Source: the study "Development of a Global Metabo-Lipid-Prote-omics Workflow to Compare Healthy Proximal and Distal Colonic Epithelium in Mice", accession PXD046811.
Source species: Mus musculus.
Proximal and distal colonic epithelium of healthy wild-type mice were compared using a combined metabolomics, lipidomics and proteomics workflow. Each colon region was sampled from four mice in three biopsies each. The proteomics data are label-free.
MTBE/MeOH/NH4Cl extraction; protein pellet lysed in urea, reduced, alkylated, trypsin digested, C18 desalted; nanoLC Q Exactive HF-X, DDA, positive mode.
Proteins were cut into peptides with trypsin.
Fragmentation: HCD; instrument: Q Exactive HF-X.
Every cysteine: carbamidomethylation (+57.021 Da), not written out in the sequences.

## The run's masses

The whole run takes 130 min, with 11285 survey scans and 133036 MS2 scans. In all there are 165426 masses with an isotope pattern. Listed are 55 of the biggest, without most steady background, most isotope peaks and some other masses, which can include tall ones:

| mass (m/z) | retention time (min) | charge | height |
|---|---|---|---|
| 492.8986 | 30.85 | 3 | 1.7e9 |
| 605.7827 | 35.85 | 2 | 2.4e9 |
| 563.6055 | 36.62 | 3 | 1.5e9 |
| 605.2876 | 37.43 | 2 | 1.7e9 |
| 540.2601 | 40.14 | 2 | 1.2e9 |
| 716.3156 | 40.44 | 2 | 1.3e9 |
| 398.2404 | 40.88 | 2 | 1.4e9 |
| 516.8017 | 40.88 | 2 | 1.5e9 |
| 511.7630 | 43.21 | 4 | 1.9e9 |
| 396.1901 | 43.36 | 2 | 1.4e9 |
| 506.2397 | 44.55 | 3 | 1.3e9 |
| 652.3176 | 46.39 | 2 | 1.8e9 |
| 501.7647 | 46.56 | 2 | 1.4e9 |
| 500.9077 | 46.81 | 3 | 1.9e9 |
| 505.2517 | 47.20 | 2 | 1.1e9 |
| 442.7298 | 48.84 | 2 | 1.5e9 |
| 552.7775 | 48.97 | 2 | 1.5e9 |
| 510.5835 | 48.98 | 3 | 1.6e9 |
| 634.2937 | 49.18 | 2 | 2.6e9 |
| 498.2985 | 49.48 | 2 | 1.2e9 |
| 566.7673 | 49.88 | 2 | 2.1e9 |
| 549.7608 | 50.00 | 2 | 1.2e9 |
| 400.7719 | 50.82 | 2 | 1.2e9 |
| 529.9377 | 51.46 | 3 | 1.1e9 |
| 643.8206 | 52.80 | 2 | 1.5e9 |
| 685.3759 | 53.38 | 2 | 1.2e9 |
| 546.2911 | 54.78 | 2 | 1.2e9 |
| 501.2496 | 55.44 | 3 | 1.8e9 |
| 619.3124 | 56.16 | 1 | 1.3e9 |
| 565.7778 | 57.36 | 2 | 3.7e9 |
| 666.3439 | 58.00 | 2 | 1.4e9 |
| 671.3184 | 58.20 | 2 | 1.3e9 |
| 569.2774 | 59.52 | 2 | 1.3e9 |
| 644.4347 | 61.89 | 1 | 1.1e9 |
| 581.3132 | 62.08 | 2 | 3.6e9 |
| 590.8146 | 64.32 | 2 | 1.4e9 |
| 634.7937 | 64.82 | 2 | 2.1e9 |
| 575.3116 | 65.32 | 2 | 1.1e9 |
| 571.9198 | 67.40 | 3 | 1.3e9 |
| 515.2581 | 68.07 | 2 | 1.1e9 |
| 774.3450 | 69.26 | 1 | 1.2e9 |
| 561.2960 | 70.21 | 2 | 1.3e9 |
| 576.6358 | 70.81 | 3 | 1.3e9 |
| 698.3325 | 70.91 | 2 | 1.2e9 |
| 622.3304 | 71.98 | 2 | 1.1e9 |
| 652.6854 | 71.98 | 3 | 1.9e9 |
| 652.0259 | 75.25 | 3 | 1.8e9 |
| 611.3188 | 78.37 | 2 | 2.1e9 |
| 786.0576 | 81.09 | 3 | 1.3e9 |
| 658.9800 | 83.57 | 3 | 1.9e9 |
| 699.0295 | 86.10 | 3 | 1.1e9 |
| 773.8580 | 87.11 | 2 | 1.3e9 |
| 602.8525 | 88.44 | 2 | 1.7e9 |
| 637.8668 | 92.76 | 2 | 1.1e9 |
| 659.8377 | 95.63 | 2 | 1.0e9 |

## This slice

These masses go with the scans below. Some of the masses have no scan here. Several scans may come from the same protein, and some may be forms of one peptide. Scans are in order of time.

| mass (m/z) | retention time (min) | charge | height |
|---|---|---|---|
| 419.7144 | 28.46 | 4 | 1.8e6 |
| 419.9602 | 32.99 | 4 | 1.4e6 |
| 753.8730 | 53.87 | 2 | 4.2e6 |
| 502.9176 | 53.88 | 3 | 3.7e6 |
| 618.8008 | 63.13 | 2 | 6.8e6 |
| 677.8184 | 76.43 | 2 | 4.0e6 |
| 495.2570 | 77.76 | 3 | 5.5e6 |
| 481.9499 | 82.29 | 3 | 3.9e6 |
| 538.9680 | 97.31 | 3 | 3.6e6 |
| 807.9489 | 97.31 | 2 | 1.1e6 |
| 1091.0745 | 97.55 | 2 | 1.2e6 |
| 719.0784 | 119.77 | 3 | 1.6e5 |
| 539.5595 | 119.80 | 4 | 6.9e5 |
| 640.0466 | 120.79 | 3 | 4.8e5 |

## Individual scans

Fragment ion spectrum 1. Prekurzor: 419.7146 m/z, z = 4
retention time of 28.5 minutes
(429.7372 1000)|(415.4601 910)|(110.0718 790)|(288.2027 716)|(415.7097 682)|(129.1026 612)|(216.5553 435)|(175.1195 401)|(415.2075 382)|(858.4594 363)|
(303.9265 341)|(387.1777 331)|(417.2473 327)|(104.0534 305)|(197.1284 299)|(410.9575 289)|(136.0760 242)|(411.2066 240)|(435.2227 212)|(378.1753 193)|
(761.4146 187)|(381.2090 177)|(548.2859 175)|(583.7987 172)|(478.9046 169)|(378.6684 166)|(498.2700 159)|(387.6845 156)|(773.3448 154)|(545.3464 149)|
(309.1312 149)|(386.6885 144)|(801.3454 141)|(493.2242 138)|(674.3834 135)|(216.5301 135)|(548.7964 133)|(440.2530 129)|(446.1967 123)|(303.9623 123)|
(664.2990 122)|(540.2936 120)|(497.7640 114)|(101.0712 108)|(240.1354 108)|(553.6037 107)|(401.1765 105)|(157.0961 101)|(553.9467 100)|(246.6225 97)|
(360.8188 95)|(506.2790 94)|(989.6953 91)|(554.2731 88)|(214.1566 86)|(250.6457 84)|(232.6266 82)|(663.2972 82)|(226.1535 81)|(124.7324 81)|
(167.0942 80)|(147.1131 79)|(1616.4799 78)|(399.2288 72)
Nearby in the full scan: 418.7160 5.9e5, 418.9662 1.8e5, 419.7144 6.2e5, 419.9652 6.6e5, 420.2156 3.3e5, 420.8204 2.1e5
Fragment matches: y1 +R 175.1195, y2 +I 288.2027, y3 +E 417.2473, y4 +K 545.3464, y5 +E 674.3834, y6 +S 761.4146, y6^2 381.2090, y7 +P 858.4594, y7^2 429.7372, y8^2 +H 498.2700, y10^2 +NG 583.7987, y11^3 +H 435.2227, y12^3 +M 478.9046, y3-H2O 399.2288, b4-NH3 493.2242, b4-H2O^2 246.6225, b6-H2O 663.2972, b6-NH3 664.2990, b7-NH3 801.3454, b7-NH3^2 401.1765, a1 101.0712, a2 214.1566, p-H2O^4 415.2075, p-NH3^4 415.4601, int. HNG 309.1312, Imm-M 104.0534, Imm-H 110.0718, p-NH3^4 M+1 415.7097
Potential peptides: {"QLMHNGHPSEKEIR": "99%"}
Protein: Spectrin beta chain, non-erythrocytic 1 (Sptbn1, Q62261)

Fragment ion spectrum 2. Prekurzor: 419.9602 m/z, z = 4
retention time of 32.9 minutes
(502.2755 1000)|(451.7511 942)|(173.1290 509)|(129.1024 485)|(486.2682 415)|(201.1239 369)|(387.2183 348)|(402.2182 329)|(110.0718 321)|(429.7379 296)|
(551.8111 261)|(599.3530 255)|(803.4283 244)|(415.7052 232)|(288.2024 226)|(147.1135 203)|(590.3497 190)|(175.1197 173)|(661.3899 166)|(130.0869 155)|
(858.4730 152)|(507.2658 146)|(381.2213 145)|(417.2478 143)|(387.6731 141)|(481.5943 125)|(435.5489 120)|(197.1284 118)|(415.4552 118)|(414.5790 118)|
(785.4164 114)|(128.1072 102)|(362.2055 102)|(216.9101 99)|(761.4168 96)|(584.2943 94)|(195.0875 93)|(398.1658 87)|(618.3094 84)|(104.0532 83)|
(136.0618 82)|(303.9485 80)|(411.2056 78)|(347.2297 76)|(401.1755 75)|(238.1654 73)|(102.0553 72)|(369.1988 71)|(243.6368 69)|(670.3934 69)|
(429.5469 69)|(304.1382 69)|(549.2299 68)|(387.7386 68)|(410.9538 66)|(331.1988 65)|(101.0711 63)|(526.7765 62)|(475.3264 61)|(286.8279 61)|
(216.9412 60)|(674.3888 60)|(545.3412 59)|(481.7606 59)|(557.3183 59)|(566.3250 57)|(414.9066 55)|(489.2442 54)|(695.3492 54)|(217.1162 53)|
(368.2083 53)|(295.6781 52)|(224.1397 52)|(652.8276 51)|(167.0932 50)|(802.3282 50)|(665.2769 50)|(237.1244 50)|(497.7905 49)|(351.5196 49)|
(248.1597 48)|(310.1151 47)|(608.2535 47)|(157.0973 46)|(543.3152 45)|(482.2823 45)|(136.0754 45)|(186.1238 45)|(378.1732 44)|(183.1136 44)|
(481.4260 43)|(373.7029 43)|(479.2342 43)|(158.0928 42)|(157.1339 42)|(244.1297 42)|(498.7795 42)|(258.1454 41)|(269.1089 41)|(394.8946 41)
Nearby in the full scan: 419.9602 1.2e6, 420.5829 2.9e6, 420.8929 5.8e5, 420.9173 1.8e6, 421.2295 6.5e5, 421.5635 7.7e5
Against scan 1, the neutral mass is about 0.98 Da heavier. Recurring here: scan 1's y1, y2, y3, y4, y5, y6, y7 and y7^2. Shifted by that mass, divided by the ion's charge: scan 1's y10^2 to 584.2943, y11^3 to 435.5489, y12^3 to 479.2342.
Fragment matches: y1 +R 175.1197, y2 +I 288.2024, y3 +E 417.2478, y4 +K 545.3412, y5 +E 674.3888, y6 +S 761.4168, y7 +P 858.4730, y7^2 429.7379, y7^3 286.8279, y9^2 +GH 526.7765, y9^3 351.5196, y10^2 +N(deam) 584.2943, y11^2 +H 652.8276, y11^3 435.5489, y12^3 +M 479.2342, b10^3 378.1732, y1-NH3 158.0928, b2-H2O 224.1397, b5-NH3 608.2535, b5-H2O^2 304.1382, b6-NH3 665.2769, b7-NH3 802.3282, b7-H2O^2 401.1755, a1 101.0711, p-H2O^4 415.4552, p-NH3^4 415.7052, int. HN(deam)G 310.1151, Imm-E 102.0553, Imm-M 104.0532, Imm-H 110.0718
Potential peptides: {"QLMHN(deam)GHPSEKEIR": "98%"}
Protein: Spectrin beta chain, non-erythrocytic 1 (Sptbn1, Q62261)

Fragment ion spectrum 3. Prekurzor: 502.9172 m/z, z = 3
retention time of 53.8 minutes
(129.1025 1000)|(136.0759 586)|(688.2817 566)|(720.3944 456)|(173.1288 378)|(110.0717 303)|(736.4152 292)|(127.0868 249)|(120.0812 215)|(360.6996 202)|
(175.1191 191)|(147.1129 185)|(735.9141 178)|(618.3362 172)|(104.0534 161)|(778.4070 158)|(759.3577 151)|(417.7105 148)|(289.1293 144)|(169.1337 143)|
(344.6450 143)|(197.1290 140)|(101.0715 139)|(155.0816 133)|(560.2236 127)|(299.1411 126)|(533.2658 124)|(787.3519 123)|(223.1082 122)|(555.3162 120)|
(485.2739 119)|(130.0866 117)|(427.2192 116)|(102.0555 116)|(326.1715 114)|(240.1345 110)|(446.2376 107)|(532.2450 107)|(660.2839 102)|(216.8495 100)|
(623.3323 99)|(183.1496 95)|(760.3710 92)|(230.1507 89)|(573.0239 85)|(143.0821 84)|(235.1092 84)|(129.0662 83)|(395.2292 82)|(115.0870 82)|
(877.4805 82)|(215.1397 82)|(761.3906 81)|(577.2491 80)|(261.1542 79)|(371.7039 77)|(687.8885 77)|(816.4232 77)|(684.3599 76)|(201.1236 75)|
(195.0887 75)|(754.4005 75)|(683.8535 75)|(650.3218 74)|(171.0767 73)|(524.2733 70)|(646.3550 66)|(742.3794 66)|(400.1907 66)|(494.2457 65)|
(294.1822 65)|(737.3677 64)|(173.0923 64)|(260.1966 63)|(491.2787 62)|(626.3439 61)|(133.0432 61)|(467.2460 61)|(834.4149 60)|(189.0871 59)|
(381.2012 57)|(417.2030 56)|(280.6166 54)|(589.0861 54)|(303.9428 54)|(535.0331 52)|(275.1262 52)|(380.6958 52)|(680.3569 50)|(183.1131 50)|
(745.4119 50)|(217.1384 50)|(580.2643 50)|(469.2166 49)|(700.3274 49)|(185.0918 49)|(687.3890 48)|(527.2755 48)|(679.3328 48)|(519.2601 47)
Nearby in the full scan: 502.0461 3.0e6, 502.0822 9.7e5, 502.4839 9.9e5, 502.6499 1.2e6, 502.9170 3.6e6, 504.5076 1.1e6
Fragment matches: y2 +KF 294.1822, y3 +T 395.2292, y4 +E 524.2733, y5 +V 623.3323, y6 +P 720.3944, y6^2 360.6996, b3 +NRE 400.1907, b4 +C 560.2236, b4^2 280.6166, b5 +Q 688.2817, b5^2 344.6450, b6 +V 787.3519, a5 660.2839, a6 759.3577, Imm-Q 101.0715, Imm-E 102.0555, Imm-F 120.0812, Imm-C(cam) 133.0432
Potential peptides: {"NRECQVPVETKF": "99%"}
Protein: Chloride anion exchanger (Slc26a3, Q9WVC8)

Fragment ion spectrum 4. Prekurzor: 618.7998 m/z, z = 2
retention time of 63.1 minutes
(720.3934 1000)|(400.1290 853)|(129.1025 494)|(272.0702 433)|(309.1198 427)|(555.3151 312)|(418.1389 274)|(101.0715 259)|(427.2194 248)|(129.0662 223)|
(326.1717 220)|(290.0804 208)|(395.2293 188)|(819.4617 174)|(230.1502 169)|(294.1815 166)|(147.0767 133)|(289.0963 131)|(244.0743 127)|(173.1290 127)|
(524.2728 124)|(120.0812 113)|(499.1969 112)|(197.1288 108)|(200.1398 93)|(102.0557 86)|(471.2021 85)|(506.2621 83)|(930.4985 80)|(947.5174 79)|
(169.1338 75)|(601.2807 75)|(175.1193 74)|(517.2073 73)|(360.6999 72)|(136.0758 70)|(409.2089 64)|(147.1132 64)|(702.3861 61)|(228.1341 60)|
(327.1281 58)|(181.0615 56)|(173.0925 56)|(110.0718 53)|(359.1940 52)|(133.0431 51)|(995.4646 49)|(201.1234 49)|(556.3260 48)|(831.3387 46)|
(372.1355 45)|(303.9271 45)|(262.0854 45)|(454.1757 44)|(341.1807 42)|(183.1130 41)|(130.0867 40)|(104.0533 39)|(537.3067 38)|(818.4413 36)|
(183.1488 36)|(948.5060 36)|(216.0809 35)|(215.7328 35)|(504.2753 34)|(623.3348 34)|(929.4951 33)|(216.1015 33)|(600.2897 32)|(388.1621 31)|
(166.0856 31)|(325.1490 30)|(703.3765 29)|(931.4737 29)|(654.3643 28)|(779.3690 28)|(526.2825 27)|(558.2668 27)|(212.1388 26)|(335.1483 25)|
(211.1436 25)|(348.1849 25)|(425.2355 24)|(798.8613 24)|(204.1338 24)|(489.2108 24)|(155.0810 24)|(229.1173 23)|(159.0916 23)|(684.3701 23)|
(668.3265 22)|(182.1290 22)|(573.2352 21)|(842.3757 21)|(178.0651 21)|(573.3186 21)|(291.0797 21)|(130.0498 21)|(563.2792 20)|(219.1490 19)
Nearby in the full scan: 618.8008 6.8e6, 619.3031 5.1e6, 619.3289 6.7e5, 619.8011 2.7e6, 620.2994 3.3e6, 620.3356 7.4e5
Compared with scan 3, this peptide measures about 270.14 Da lighter. Recurring here: that scan's y2, y3, y4, y5, y6 and y6^2. Shifted by that mass: that scan's b4 to 290.0804 (b2 here), b5 to 418.1389 (b3 here), b6 to 517.2073 (b4 here).
Fragment matches: y1 +F 166.0856, y2 +K 294.1815, y3 +T 395.2293, y4 +E 524.2728, y5 +V 623.3348, y6 +P 720.3934, y6^2 360.6999, y7 +V 819.4617, y8 +Q 947.5174, b2 +EC 290.0804, b3 +Q 418.1389, b4 +V 517.2073, b7 +PVE 842.3757, y4-H2O 506.2621, y6-H2O 702.3861, y8-NH3 930.4985, b2-H2O 272.0702, b3-H2O 400.1290, b4-H2O 499.1969, a1 102.0557, a2 262.0854, a4 489.2108, int. VP-CO 169.1338, int. VP 197.1288, int. QV-CO 200.1398, int. VE-CO 201.1234, int. TK-H2O 212.1388, int. QV 228.1341, int. VE 229.1173, int. TK 230.1502, int. CQ 289.0963, int. PVE 326.1717, int. ETK-H2O 341.1807, int. ETK 359.1940, int. CQV 388.1621, int. PVET 427.2194, int. PVETK 555.3151, Imm-Q 101.0715, Imm-F 120.0812, Imm-C(cam) 133.0431
Potential peptides: {"ECQVPVETKF": "99%"}
Protein: Chloride anion exchanger (Slc26a3, Q9WVC8)

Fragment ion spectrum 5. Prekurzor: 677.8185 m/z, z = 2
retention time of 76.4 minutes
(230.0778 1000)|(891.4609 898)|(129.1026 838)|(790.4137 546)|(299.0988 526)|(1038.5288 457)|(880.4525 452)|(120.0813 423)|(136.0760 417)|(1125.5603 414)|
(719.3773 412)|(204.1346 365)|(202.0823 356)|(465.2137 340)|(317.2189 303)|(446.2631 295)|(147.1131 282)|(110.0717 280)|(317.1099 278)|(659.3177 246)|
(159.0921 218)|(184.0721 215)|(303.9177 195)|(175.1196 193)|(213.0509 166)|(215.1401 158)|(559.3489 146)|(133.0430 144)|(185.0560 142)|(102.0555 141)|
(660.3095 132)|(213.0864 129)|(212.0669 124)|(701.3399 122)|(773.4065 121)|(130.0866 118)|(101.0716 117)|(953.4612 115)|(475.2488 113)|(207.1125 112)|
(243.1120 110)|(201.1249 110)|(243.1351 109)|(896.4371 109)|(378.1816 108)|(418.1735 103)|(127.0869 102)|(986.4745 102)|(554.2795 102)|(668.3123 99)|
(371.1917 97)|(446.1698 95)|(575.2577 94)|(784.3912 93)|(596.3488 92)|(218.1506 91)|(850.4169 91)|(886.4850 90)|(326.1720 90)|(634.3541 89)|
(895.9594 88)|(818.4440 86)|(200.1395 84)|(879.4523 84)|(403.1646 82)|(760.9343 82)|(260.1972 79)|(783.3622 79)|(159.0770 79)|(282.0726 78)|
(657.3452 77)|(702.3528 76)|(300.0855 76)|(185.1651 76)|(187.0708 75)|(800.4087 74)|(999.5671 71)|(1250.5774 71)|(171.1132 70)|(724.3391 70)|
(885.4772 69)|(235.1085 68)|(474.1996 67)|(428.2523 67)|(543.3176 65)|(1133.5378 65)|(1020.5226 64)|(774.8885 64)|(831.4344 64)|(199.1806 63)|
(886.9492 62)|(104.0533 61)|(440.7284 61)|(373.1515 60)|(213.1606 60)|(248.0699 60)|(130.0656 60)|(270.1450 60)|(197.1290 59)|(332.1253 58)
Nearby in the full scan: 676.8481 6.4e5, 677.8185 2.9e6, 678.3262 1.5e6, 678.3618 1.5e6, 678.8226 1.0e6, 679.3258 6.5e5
Fragment matches: y1 +K 147.1131, y2 +G 204.1346, y3 +L 317.2189, y4 +E 446.2631, y5 +I 559.3489, y6 +C 719.3773, y7 +A 790.4137, y8 +T 891.4609, y9 +F 1038.5288, y10 +S 1125.5603, b2 +ND 230.0778, b3 +S 317.1099, y1-H2O 129.1026, y1-NH3 130.0866, y4-H2O 428.2523, y6-NH3 702.3528, y9-H2O 1020.5226, y10-H2O^2 554.2795, b2-H2O 212.0669, b2-NH3 213.0509, b3-H2O 299.0988, b3-NH3 300.0855, b4-H2O 446.1698, a2 202.0823, int. LG 171.1132, int. SF-CO 207.1125, int. IE-CO 215.1401, int. SF 235.1085, int. IE 243.1351, int. CIE 403.1646, int. ACIE 474.1996, Imm-E 102.0555, Imm-F 120.0813, Imm-C(cam) 133.0430
Potential peptides: {"NDSFTACIELGK": "99%"}
Protein: Spectrin beta chain, non-erythrocytic 1 (Sptbn1, Q62261)

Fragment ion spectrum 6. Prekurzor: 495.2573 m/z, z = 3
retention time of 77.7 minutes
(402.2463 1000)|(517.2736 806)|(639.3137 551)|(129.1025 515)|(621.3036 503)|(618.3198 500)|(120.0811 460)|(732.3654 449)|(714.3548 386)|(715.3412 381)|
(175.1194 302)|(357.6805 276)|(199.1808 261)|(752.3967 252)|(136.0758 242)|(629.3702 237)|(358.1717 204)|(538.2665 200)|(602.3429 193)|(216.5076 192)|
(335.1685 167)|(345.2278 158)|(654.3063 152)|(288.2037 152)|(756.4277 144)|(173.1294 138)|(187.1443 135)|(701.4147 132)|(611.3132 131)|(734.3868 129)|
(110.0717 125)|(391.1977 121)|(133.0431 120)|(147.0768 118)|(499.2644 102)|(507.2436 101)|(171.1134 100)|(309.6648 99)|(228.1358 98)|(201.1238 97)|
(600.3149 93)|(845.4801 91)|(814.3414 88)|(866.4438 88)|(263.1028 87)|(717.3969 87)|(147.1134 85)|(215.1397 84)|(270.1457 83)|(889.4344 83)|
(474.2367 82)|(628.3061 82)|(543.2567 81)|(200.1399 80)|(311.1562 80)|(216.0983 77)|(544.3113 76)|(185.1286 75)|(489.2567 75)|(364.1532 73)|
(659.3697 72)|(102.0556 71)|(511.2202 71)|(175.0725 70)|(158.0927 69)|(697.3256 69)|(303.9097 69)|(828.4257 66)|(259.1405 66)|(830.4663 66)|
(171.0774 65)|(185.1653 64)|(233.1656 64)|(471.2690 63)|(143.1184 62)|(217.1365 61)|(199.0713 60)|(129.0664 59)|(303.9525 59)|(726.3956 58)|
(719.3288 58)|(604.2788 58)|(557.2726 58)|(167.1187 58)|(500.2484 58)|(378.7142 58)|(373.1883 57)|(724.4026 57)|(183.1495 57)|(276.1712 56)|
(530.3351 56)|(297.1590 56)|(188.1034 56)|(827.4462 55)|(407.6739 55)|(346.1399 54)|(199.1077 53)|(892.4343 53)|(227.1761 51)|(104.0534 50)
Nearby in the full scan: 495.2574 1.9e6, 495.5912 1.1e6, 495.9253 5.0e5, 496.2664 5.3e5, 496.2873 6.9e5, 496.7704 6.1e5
Fragment matches: y1 +R 175.1194, y2 +L 288.2037, y3 +G 345.2278, y4 +G 402.2463, y5 +N(deam) 517.2736, y5^2 259.1405, y6 +T 618.3198, y6^2 309.6648, y7 +N 732.3654, b2 +KF 276.1712, b3 +D 391.1977, b4 +F 538.2665, b5 +T 639.3137, b6 +I 752.3967, b7 +N 866.4438, y1-NH3 158.0927, y5-NH3 500.2484, y6-H2O 600.3149, y7-H2O 714.3548, y7-NH3 715.3412, y7-H2O^2 357.6805, y7-NH3^2 358.1717, y8-H2O 827.4462, y8-NH3 828.4257, b3-H2O 373.1883, b5-H2O 621.3036, b5-H2O^2 311.1562, b6-H2O 734.3868, a6 724.4026, p-H2O^3 489.2567, int. GL-CO 143.1184, int. GL 171.1134, int. TI-CO 187.1443, int. NT-CO 188.1034, int. IN-CO 200.1399, int. TI 215.1397, int. NT 216.0983, int. IN 228.1358, int. FD 263.1028, int. DFT-H2O 346.1399, int. DFT 364.1532, int. FDFT 511.2202, Imm-F 120.0811
Potential peptides: {"KFDFTINTN(deam)GGLR": "99%"}
Protein: Chloride anion exchanger (Slc26a3, Q9WVC8)

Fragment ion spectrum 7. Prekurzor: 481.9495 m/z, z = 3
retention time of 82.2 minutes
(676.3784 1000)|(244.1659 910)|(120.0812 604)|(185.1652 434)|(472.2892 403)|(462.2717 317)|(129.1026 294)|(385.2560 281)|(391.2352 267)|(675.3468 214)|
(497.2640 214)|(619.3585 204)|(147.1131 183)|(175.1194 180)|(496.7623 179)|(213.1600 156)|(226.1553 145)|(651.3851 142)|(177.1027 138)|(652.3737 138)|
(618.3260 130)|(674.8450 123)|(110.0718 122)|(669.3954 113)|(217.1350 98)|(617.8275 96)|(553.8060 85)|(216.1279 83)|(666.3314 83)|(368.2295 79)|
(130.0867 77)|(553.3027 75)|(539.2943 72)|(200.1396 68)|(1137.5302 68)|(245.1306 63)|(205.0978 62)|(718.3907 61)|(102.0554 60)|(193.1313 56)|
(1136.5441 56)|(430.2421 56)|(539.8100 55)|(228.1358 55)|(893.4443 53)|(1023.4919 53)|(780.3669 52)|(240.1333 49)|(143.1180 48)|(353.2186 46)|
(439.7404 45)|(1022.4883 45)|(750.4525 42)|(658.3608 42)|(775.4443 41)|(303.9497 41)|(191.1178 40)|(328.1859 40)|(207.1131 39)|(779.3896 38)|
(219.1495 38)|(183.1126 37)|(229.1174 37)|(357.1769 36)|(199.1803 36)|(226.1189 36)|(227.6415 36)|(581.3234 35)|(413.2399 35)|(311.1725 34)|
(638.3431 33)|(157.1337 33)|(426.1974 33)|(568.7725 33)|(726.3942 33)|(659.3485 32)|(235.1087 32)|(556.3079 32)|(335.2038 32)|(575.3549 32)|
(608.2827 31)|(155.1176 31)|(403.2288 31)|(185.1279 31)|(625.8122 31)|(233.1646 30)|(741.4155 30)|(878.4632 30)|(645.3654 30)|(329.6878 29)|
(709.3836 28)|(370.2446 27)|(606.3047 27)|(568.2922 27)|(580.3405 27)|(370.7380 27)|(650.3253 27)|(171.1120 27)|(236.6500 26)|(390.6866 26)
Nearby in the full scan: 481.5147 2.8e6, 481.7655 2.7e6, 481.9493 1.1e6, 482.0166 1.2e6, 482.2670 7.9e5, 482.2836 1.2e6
Fragment matches: y1 +R 175.1194, y3 +PL 385.2560, y3^2 193.1313, y4 +S 472.2892, y4^2 236.6500, y5 +F 619.3585, y6 +G 676.3784, y7 +V 775.4443, b3 +QKL 370.2446, b6 +IDA 669.3954, b6^2 335.2038, b8^2 +VG 413.2399, y3-NH3 368.2295, y4-H2O^2 227.6415, y4-NH3^2 228.1358, y6-H2O 658.3608, y6-NH3 659.3485, y6-H2O^2 329.6878, b2-NH3 240.1333, b3-NH3 353.2186, b4-H2O^2 233.1646, b5-H2O 580.3405, b5-NH3 581.3234, b6-H2O 651.3851, b6-NH3 652.3737, b7-H2O 750.4525, Imm-F 120.0812
Potential peptides: {"QKLIDAVGFSPLR": "99%"}
Protein: Chloride anion exchanger (Slc26a3, Q9WVC8)
Probably mixed in: VIDKDGIHNLENIAFPK (4+), giving y1 147.1131, b2 213.1600, y2 244.1659, b3 328.1859, y3 391.2352, y4 462.2717, y5 575.3549, b7 741.4155

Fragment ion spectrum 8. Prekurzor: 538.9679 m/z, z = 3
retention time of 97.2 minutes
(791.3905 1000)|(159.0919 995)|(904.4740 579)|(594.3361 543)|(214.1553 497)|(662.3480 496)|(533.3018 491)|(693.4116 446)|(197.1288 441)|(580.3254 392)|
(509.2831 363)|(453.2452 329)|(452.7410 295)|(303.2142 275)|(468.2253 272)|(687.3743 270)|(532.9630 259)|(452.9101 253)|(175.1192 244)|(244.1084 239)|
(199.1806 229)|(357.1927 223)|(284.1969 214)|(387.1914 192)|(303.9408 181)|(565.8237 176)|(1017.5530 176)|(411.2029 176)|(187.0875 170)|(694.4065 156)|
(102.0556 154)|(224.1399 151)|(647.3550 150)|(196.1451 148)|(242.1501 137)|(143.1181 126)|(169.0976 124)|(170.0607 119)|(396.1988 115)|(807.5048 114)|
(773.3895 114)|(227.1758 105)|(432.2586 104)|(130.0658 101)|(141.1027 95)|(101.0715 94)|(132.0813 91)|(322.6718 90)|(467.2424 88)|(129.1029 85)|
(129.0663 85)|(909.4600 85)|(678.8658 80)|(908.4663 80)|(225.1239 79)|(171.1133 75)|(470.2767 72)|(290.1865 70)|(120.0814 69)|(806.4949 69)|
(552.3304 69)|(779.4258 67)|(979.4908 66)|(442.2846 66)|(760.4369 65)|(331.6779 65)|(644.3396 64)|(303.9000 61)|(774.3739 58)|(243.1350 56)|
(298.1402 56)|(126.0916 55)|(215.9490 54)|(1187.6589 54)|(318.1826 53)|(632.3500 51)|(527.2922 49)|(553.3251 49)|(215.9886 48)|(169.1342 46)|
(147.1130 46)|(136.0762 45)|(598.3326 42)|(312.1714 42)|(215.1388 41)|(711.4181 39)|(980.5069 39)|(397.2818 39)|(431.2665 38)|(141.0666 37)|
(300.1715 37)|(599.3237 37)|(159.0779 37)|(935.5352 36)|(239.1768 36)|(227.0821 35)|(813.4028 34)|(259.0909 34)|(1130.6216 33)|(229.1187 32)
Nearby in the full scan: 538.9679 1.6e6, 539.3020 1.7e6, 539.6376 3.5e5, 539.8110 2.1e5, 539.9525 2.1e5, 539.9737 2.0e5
Fragment matches: y1 +R 175.1192, y2 +K 303.2142, y3 +E 432.2586, y4 +T 533.3018, y5 +E 662.3480, y5^2 331.6779, y6 +E 791.3905, y6^2 396.1988, y7 +I 904.4740, y7^2 452.7410, y8 +L 1017.5530, y8^2 509.2831, y9^2 +L 565.8237, y10 +G 1187.6589, y10^2 594.3361, y11^2 +W 687.3743, b2 +QL 242.1501, b5 +WGL 598.3326, b6 +L 711.4181, y5-H2O 644.3396, y5-H2O^2 322.6718, y6-H2O^2 387.1914, y11-NH3^2 678.8658, b2-H2O 224.1399, b2-NH3 225.1239, b3-NH3 411.2029, b4-H2O 467.2424, b4-NH3 468.2253, b5-H2O 580.3254, b6-H2O 693.4116, b7-H2O 806.4949, b8-H2O 935.5352, a1 101.0715, a2 214.1553, p-H2O^3 532.9630, int. GL-CO 143.1181, int. GL 171.1133, int. LL-CO 199.1806, int. IE-CO 215.1388, int. LL 227.1758, int. IE 243.1350, int. WG 244.1084, int. EE 259.0909, int. GLL 284.1969, int. LW 300.1715, int. LWG 357.1927, int. GLLI 397.2818, int. LWGL 470.2767, Imm-E 102.0556, Imm-W 159.0919, y7^2 M+1 453.2452
Potential peptides: {"QLWGLLIEETEKR": "99%"}
Protein: Spectrin beta chain, non-erythrocytic 1 (Sptbn1, Q62261)

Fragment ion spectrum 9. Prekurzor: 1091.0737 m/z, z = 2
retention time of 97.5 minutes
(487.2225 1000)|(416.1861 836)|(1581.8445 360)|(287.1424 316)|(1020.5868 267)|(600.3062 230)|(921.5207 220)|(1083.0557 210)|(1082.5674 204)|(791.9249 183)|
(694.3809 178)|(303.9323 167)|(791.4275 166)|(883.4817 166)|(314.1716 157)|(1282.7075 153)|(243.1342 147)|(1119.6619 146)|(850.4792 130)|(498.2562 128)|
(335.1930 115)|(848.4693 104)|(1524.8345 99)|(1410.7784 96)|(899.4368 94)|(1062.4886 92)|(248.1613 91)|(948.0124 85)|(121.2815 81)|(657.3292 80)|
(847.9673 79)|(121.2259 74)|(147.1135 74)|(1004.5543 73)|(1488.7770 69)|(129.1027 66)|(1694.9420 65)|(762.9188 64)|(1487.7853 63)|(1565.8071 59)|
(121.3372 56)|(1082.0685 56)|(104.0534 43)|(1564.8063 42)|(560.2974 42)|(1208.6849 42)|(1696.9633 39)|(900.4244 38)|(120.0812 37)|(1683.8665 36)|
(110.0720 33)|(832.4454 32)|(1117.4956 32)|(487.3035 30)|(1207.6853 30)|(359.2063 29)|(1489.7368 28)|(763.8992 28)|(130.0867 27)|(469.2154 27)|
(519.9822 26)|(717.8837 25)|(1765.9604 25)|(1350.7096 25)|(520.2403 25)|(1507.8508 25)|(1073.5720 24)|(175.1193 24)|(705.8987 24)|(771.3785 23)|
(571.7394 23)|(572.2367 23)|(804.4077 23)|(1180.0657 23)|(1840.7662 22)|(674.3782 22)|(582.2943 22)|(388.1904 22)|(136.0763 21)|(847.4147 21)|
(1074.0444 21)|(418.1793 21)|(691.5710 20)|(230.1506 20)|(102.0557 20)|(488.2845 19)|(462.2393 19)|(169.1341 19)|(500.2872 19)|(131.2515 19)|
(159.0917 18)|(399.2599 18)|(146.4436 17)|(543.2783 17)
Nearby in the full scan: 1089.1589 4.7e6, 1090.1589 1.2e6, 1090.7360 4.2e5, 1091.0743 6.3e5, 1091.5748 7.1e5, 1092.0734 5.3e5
Fragment matches: y1 +K 147.1135, y2 +T 248.1613, y3 +S 335.1930, y4 +Y 498.2562, y6 +PV 694.3809, y7 +R 850.4792, y8 +A 921.5207, y9 +V 1020.5868, y10 +V 1119.6619, y11 +Y 1282.7075, y12 +Q 1410.7784, y12^2 705.8987, y13 +N 1524.8345, y13^2 762.9188, y14 +G 1581.8445, y14^2 791.4275, y15 +I 1694.9420, y15^2 847.9673, y16 +A 1765.9604, y16^2 883.4817, y17^2 +E 948.0124, y18^2 +I 1004.5543, b2 +(ac)-MI 287.1424, b3 +E 416.1861, b4 +A 487.2225, b5 +I 600.3062, b6 +G 657.3292, b7 +N 771.3785, b8 +Q 899.4368, b9 +Y 1062.4886, b13 1487.7853, b15 +PV 1683.8665, y1-H2O 129.1027, y1-NH3 130.0867, y2-H2O 230.1506, y14-NH3 1564.8063, b4-H2O 469.2154, b5-H2O 582.2943, a3 388.1904, p-H2O^2 1082.0685, p-NH3^2 1082.5674, int. IE 243.1342, int. IEA 314.1716, Imm-E 102.0557, Imm-M 104.0534, Imm-Y 136.0763, y14^2 M+1 791.9249, y15^2 M+1 848.4693, b13 M+1 1488.7770, y14-NH3 M+1 1565.8071
Potential peptides: {"(ac)-MIEAIGNQYVVARPVYSTK": "99%"}
Protein: Chloride anion exchanger (Slc26a3, Q9WVC8)

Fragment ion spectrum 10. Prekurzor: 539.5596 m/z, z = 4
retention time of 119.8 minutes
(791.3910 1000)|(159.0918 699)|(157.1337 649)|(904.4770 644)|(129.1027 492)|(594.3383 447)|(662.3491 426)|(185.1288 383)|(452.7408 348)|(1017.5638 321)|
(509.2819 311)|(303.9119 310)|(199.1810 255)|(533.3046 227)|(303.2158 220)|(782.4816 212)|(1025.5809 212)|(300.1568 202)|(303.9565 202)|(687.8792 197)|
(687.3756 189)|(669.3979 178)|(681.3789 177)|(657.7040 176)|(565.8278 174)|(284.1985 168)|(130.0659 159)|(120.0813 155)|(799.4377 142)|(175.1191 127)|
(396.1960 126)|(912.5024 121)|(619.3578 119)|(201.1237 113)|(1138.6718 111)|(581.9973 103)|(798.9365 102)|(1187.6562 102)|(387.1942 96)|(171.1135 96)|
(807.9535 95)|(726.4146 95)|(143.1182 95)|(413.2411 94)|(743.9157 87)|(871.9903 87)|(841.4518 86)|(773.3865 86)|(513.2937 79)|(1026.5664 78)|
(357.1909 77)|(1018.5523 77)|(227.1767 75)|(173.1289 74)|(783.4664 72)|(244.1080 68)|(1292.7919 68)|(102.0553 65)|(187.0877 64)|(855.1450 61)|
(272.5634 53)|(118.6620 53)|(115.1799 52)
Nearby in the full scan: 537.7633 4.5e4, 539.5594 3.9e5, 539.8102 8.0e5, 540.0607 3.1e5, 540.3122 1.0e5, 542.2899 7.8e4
Relative to scan 8, this peptide measures about 540.33 Da heavier. Recurring here: that scan's y7, y7^2, y8, y8^2, y9^2, y10, y10^2 and y11^2. Shifted by that mass: scan 8's b2 to 782.4816 (b7 here), b5 to 1138.6718 (b10 here).
Fragment matches: y1 +R 175.1191, y2 +K 303.2158, y4 +TE 533.3046, y5 +E 662.3491, y6 +E 791.3910, y6^2 396.1960, y7 +I 904.4770, y7^2 452.7408, y8 +L 1017.5638, y8^2 509.2819, y9^2 +L 565.8278, y10 +G 1187.6562, y10^2 594.3383, y11^2 +W 687.3756, y12^2 +L 743.9157, y13^2 +Q 807.9535, y14^2 +K 871.9903, y15^3 +L 619.3578, y16^3 +D 657.7040, y17^3 +A 681.3789, b2 +LA 185.1288, b3 +D 300.1568, b4 +L 413.2411, b6 +KQ 669.3979, b7 +L 782.4816, b9 +WG 1025.5809, b9^2 513.2937, b10 +L 1138.6718, y6-H2O 773.3865, y6-H2O^2 387.1942, y13-H2O^2 798.9365, y13-NH3^2 799.4377, a2 157.1337, int. GL-CO 143.1182, int. GL 171.1135, int. LL-CO 199.1810, int. LL 227.1767, int. WG 244.1080, int. GLL 284.1985, int. LWG 357.1909, Imm-E 102.0553, Imm-W 159.0918, y11^2 M+1 687.8792
Potential peptides: {"LADLKQLWGLLIEETEKR": "99%"}
Protein: Spectrin beta chain, non-erythrocytic 1 (Sptbn1, Q62261)

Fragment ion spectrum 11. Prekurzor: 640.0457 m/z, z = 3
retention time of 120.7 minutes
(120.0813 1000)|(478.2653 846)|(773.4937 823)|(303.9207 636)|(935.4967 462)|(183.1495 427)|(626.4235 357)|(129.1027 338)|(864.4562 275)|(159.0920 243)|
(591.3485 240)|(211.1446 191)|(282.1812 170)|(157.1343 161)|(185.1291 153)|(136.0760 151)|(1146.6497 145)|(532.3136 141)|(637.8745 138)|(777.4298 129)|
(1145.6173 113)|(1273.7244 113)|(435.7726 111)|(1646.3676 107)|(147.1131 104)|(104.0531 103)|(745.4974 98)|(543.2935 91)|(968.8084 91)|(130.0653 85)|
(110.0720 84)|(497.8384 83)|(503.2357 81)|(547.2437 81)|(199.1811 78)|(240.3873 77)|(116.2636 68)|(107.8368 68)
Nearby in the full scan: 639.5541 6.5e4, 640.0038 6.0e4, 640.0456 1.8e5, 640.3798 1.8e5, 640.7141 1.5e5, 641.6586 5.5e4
Fragment matches: y1 +K 147.1131, y4 +PAY 478.2653, y5 +L 591.3485, y6 +W 777.4298, y7 +S 864.4562, y8 +A 935.4967, y10 +PI 1145.6173, b6 626.4235, b7 +F 773.4937, b8^2 +P 435.7726, y1-H2O 129.1027, a7 745.4974, int. IA-CO 157.1343, int. PI-CO 183.1495, int. IA 185.1291, int. PI 211.1446, int. PIA 282.1812, Imm-F 120.0813, Imm-Y 136.0760, Imm-W 159.0920
Potential peptides: {"KIALSLFPIASWLPAYK": "99%"}
Protein: Chloride anion exchanger (Slc26a3, Q9WVC8)

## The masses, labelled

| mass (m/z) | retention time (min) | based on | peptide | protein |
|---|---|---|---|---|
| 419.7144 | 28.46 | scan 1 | QLMHNGHPSEKEIR | Sptbn1 |
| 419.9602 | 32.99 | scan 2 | QLMHN(deam)GHPSEKEIR | Sptbn1 |
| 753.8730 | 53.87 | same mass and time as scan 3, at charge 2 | NRECQVPVETKF | Slc26a3 |
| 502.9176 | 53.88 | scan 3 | NRECQVPVETKF | Slc26a3 |
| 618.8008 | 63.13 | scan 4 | ECQVPVETKF | Slc26a3 |
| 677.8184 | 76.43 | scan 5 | NDSFTACIELGK | Sptbn1 |
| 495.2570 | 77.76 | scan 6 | KFDFTINTN(deam)GGLR | Slc26a3 |
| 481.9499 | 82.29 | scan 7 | QKLIDAVGFSPLR | Slc26a3 |
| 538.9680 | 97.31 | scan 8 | QLWGLLIEETEKR | Sptbn1 |
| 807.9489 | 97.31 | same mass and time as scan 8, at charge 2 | QLWGLLIEETEKR | Sptbn1 |
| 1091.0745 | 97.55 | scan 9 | (ac)-MIEAIGNQYVVARPVYSTK | Slc26a3 |
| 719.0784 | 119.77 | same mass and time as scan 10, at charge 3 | LADLKQLWGLLIEETEKR | Sptbn1 |
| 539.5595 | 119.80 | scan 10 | LADLKQLWGLLIEETEKR | Sptbn1 |
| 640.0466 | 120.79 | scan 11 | KIALSLFPIASWLPAYK | Slc26a3 |

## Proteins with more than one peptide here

- Scans 1, 2, 5, 8 and 10: 4 peptides of Spectrin beta chain, non-erythrocytic 1 (Sptbn1, Q62261). These scans cover residues 914-927, 1567-1584 and 1964-1975 of its 2363 residues.
- Scans 3, 4, 6, 7, 9 and 11: 6 peptides of Chloride anion exchanger (Slc26a3, Q9WVC8). These scans cover residues 1-19, 52-68, 547-559 and 733-757 of its 757 residues.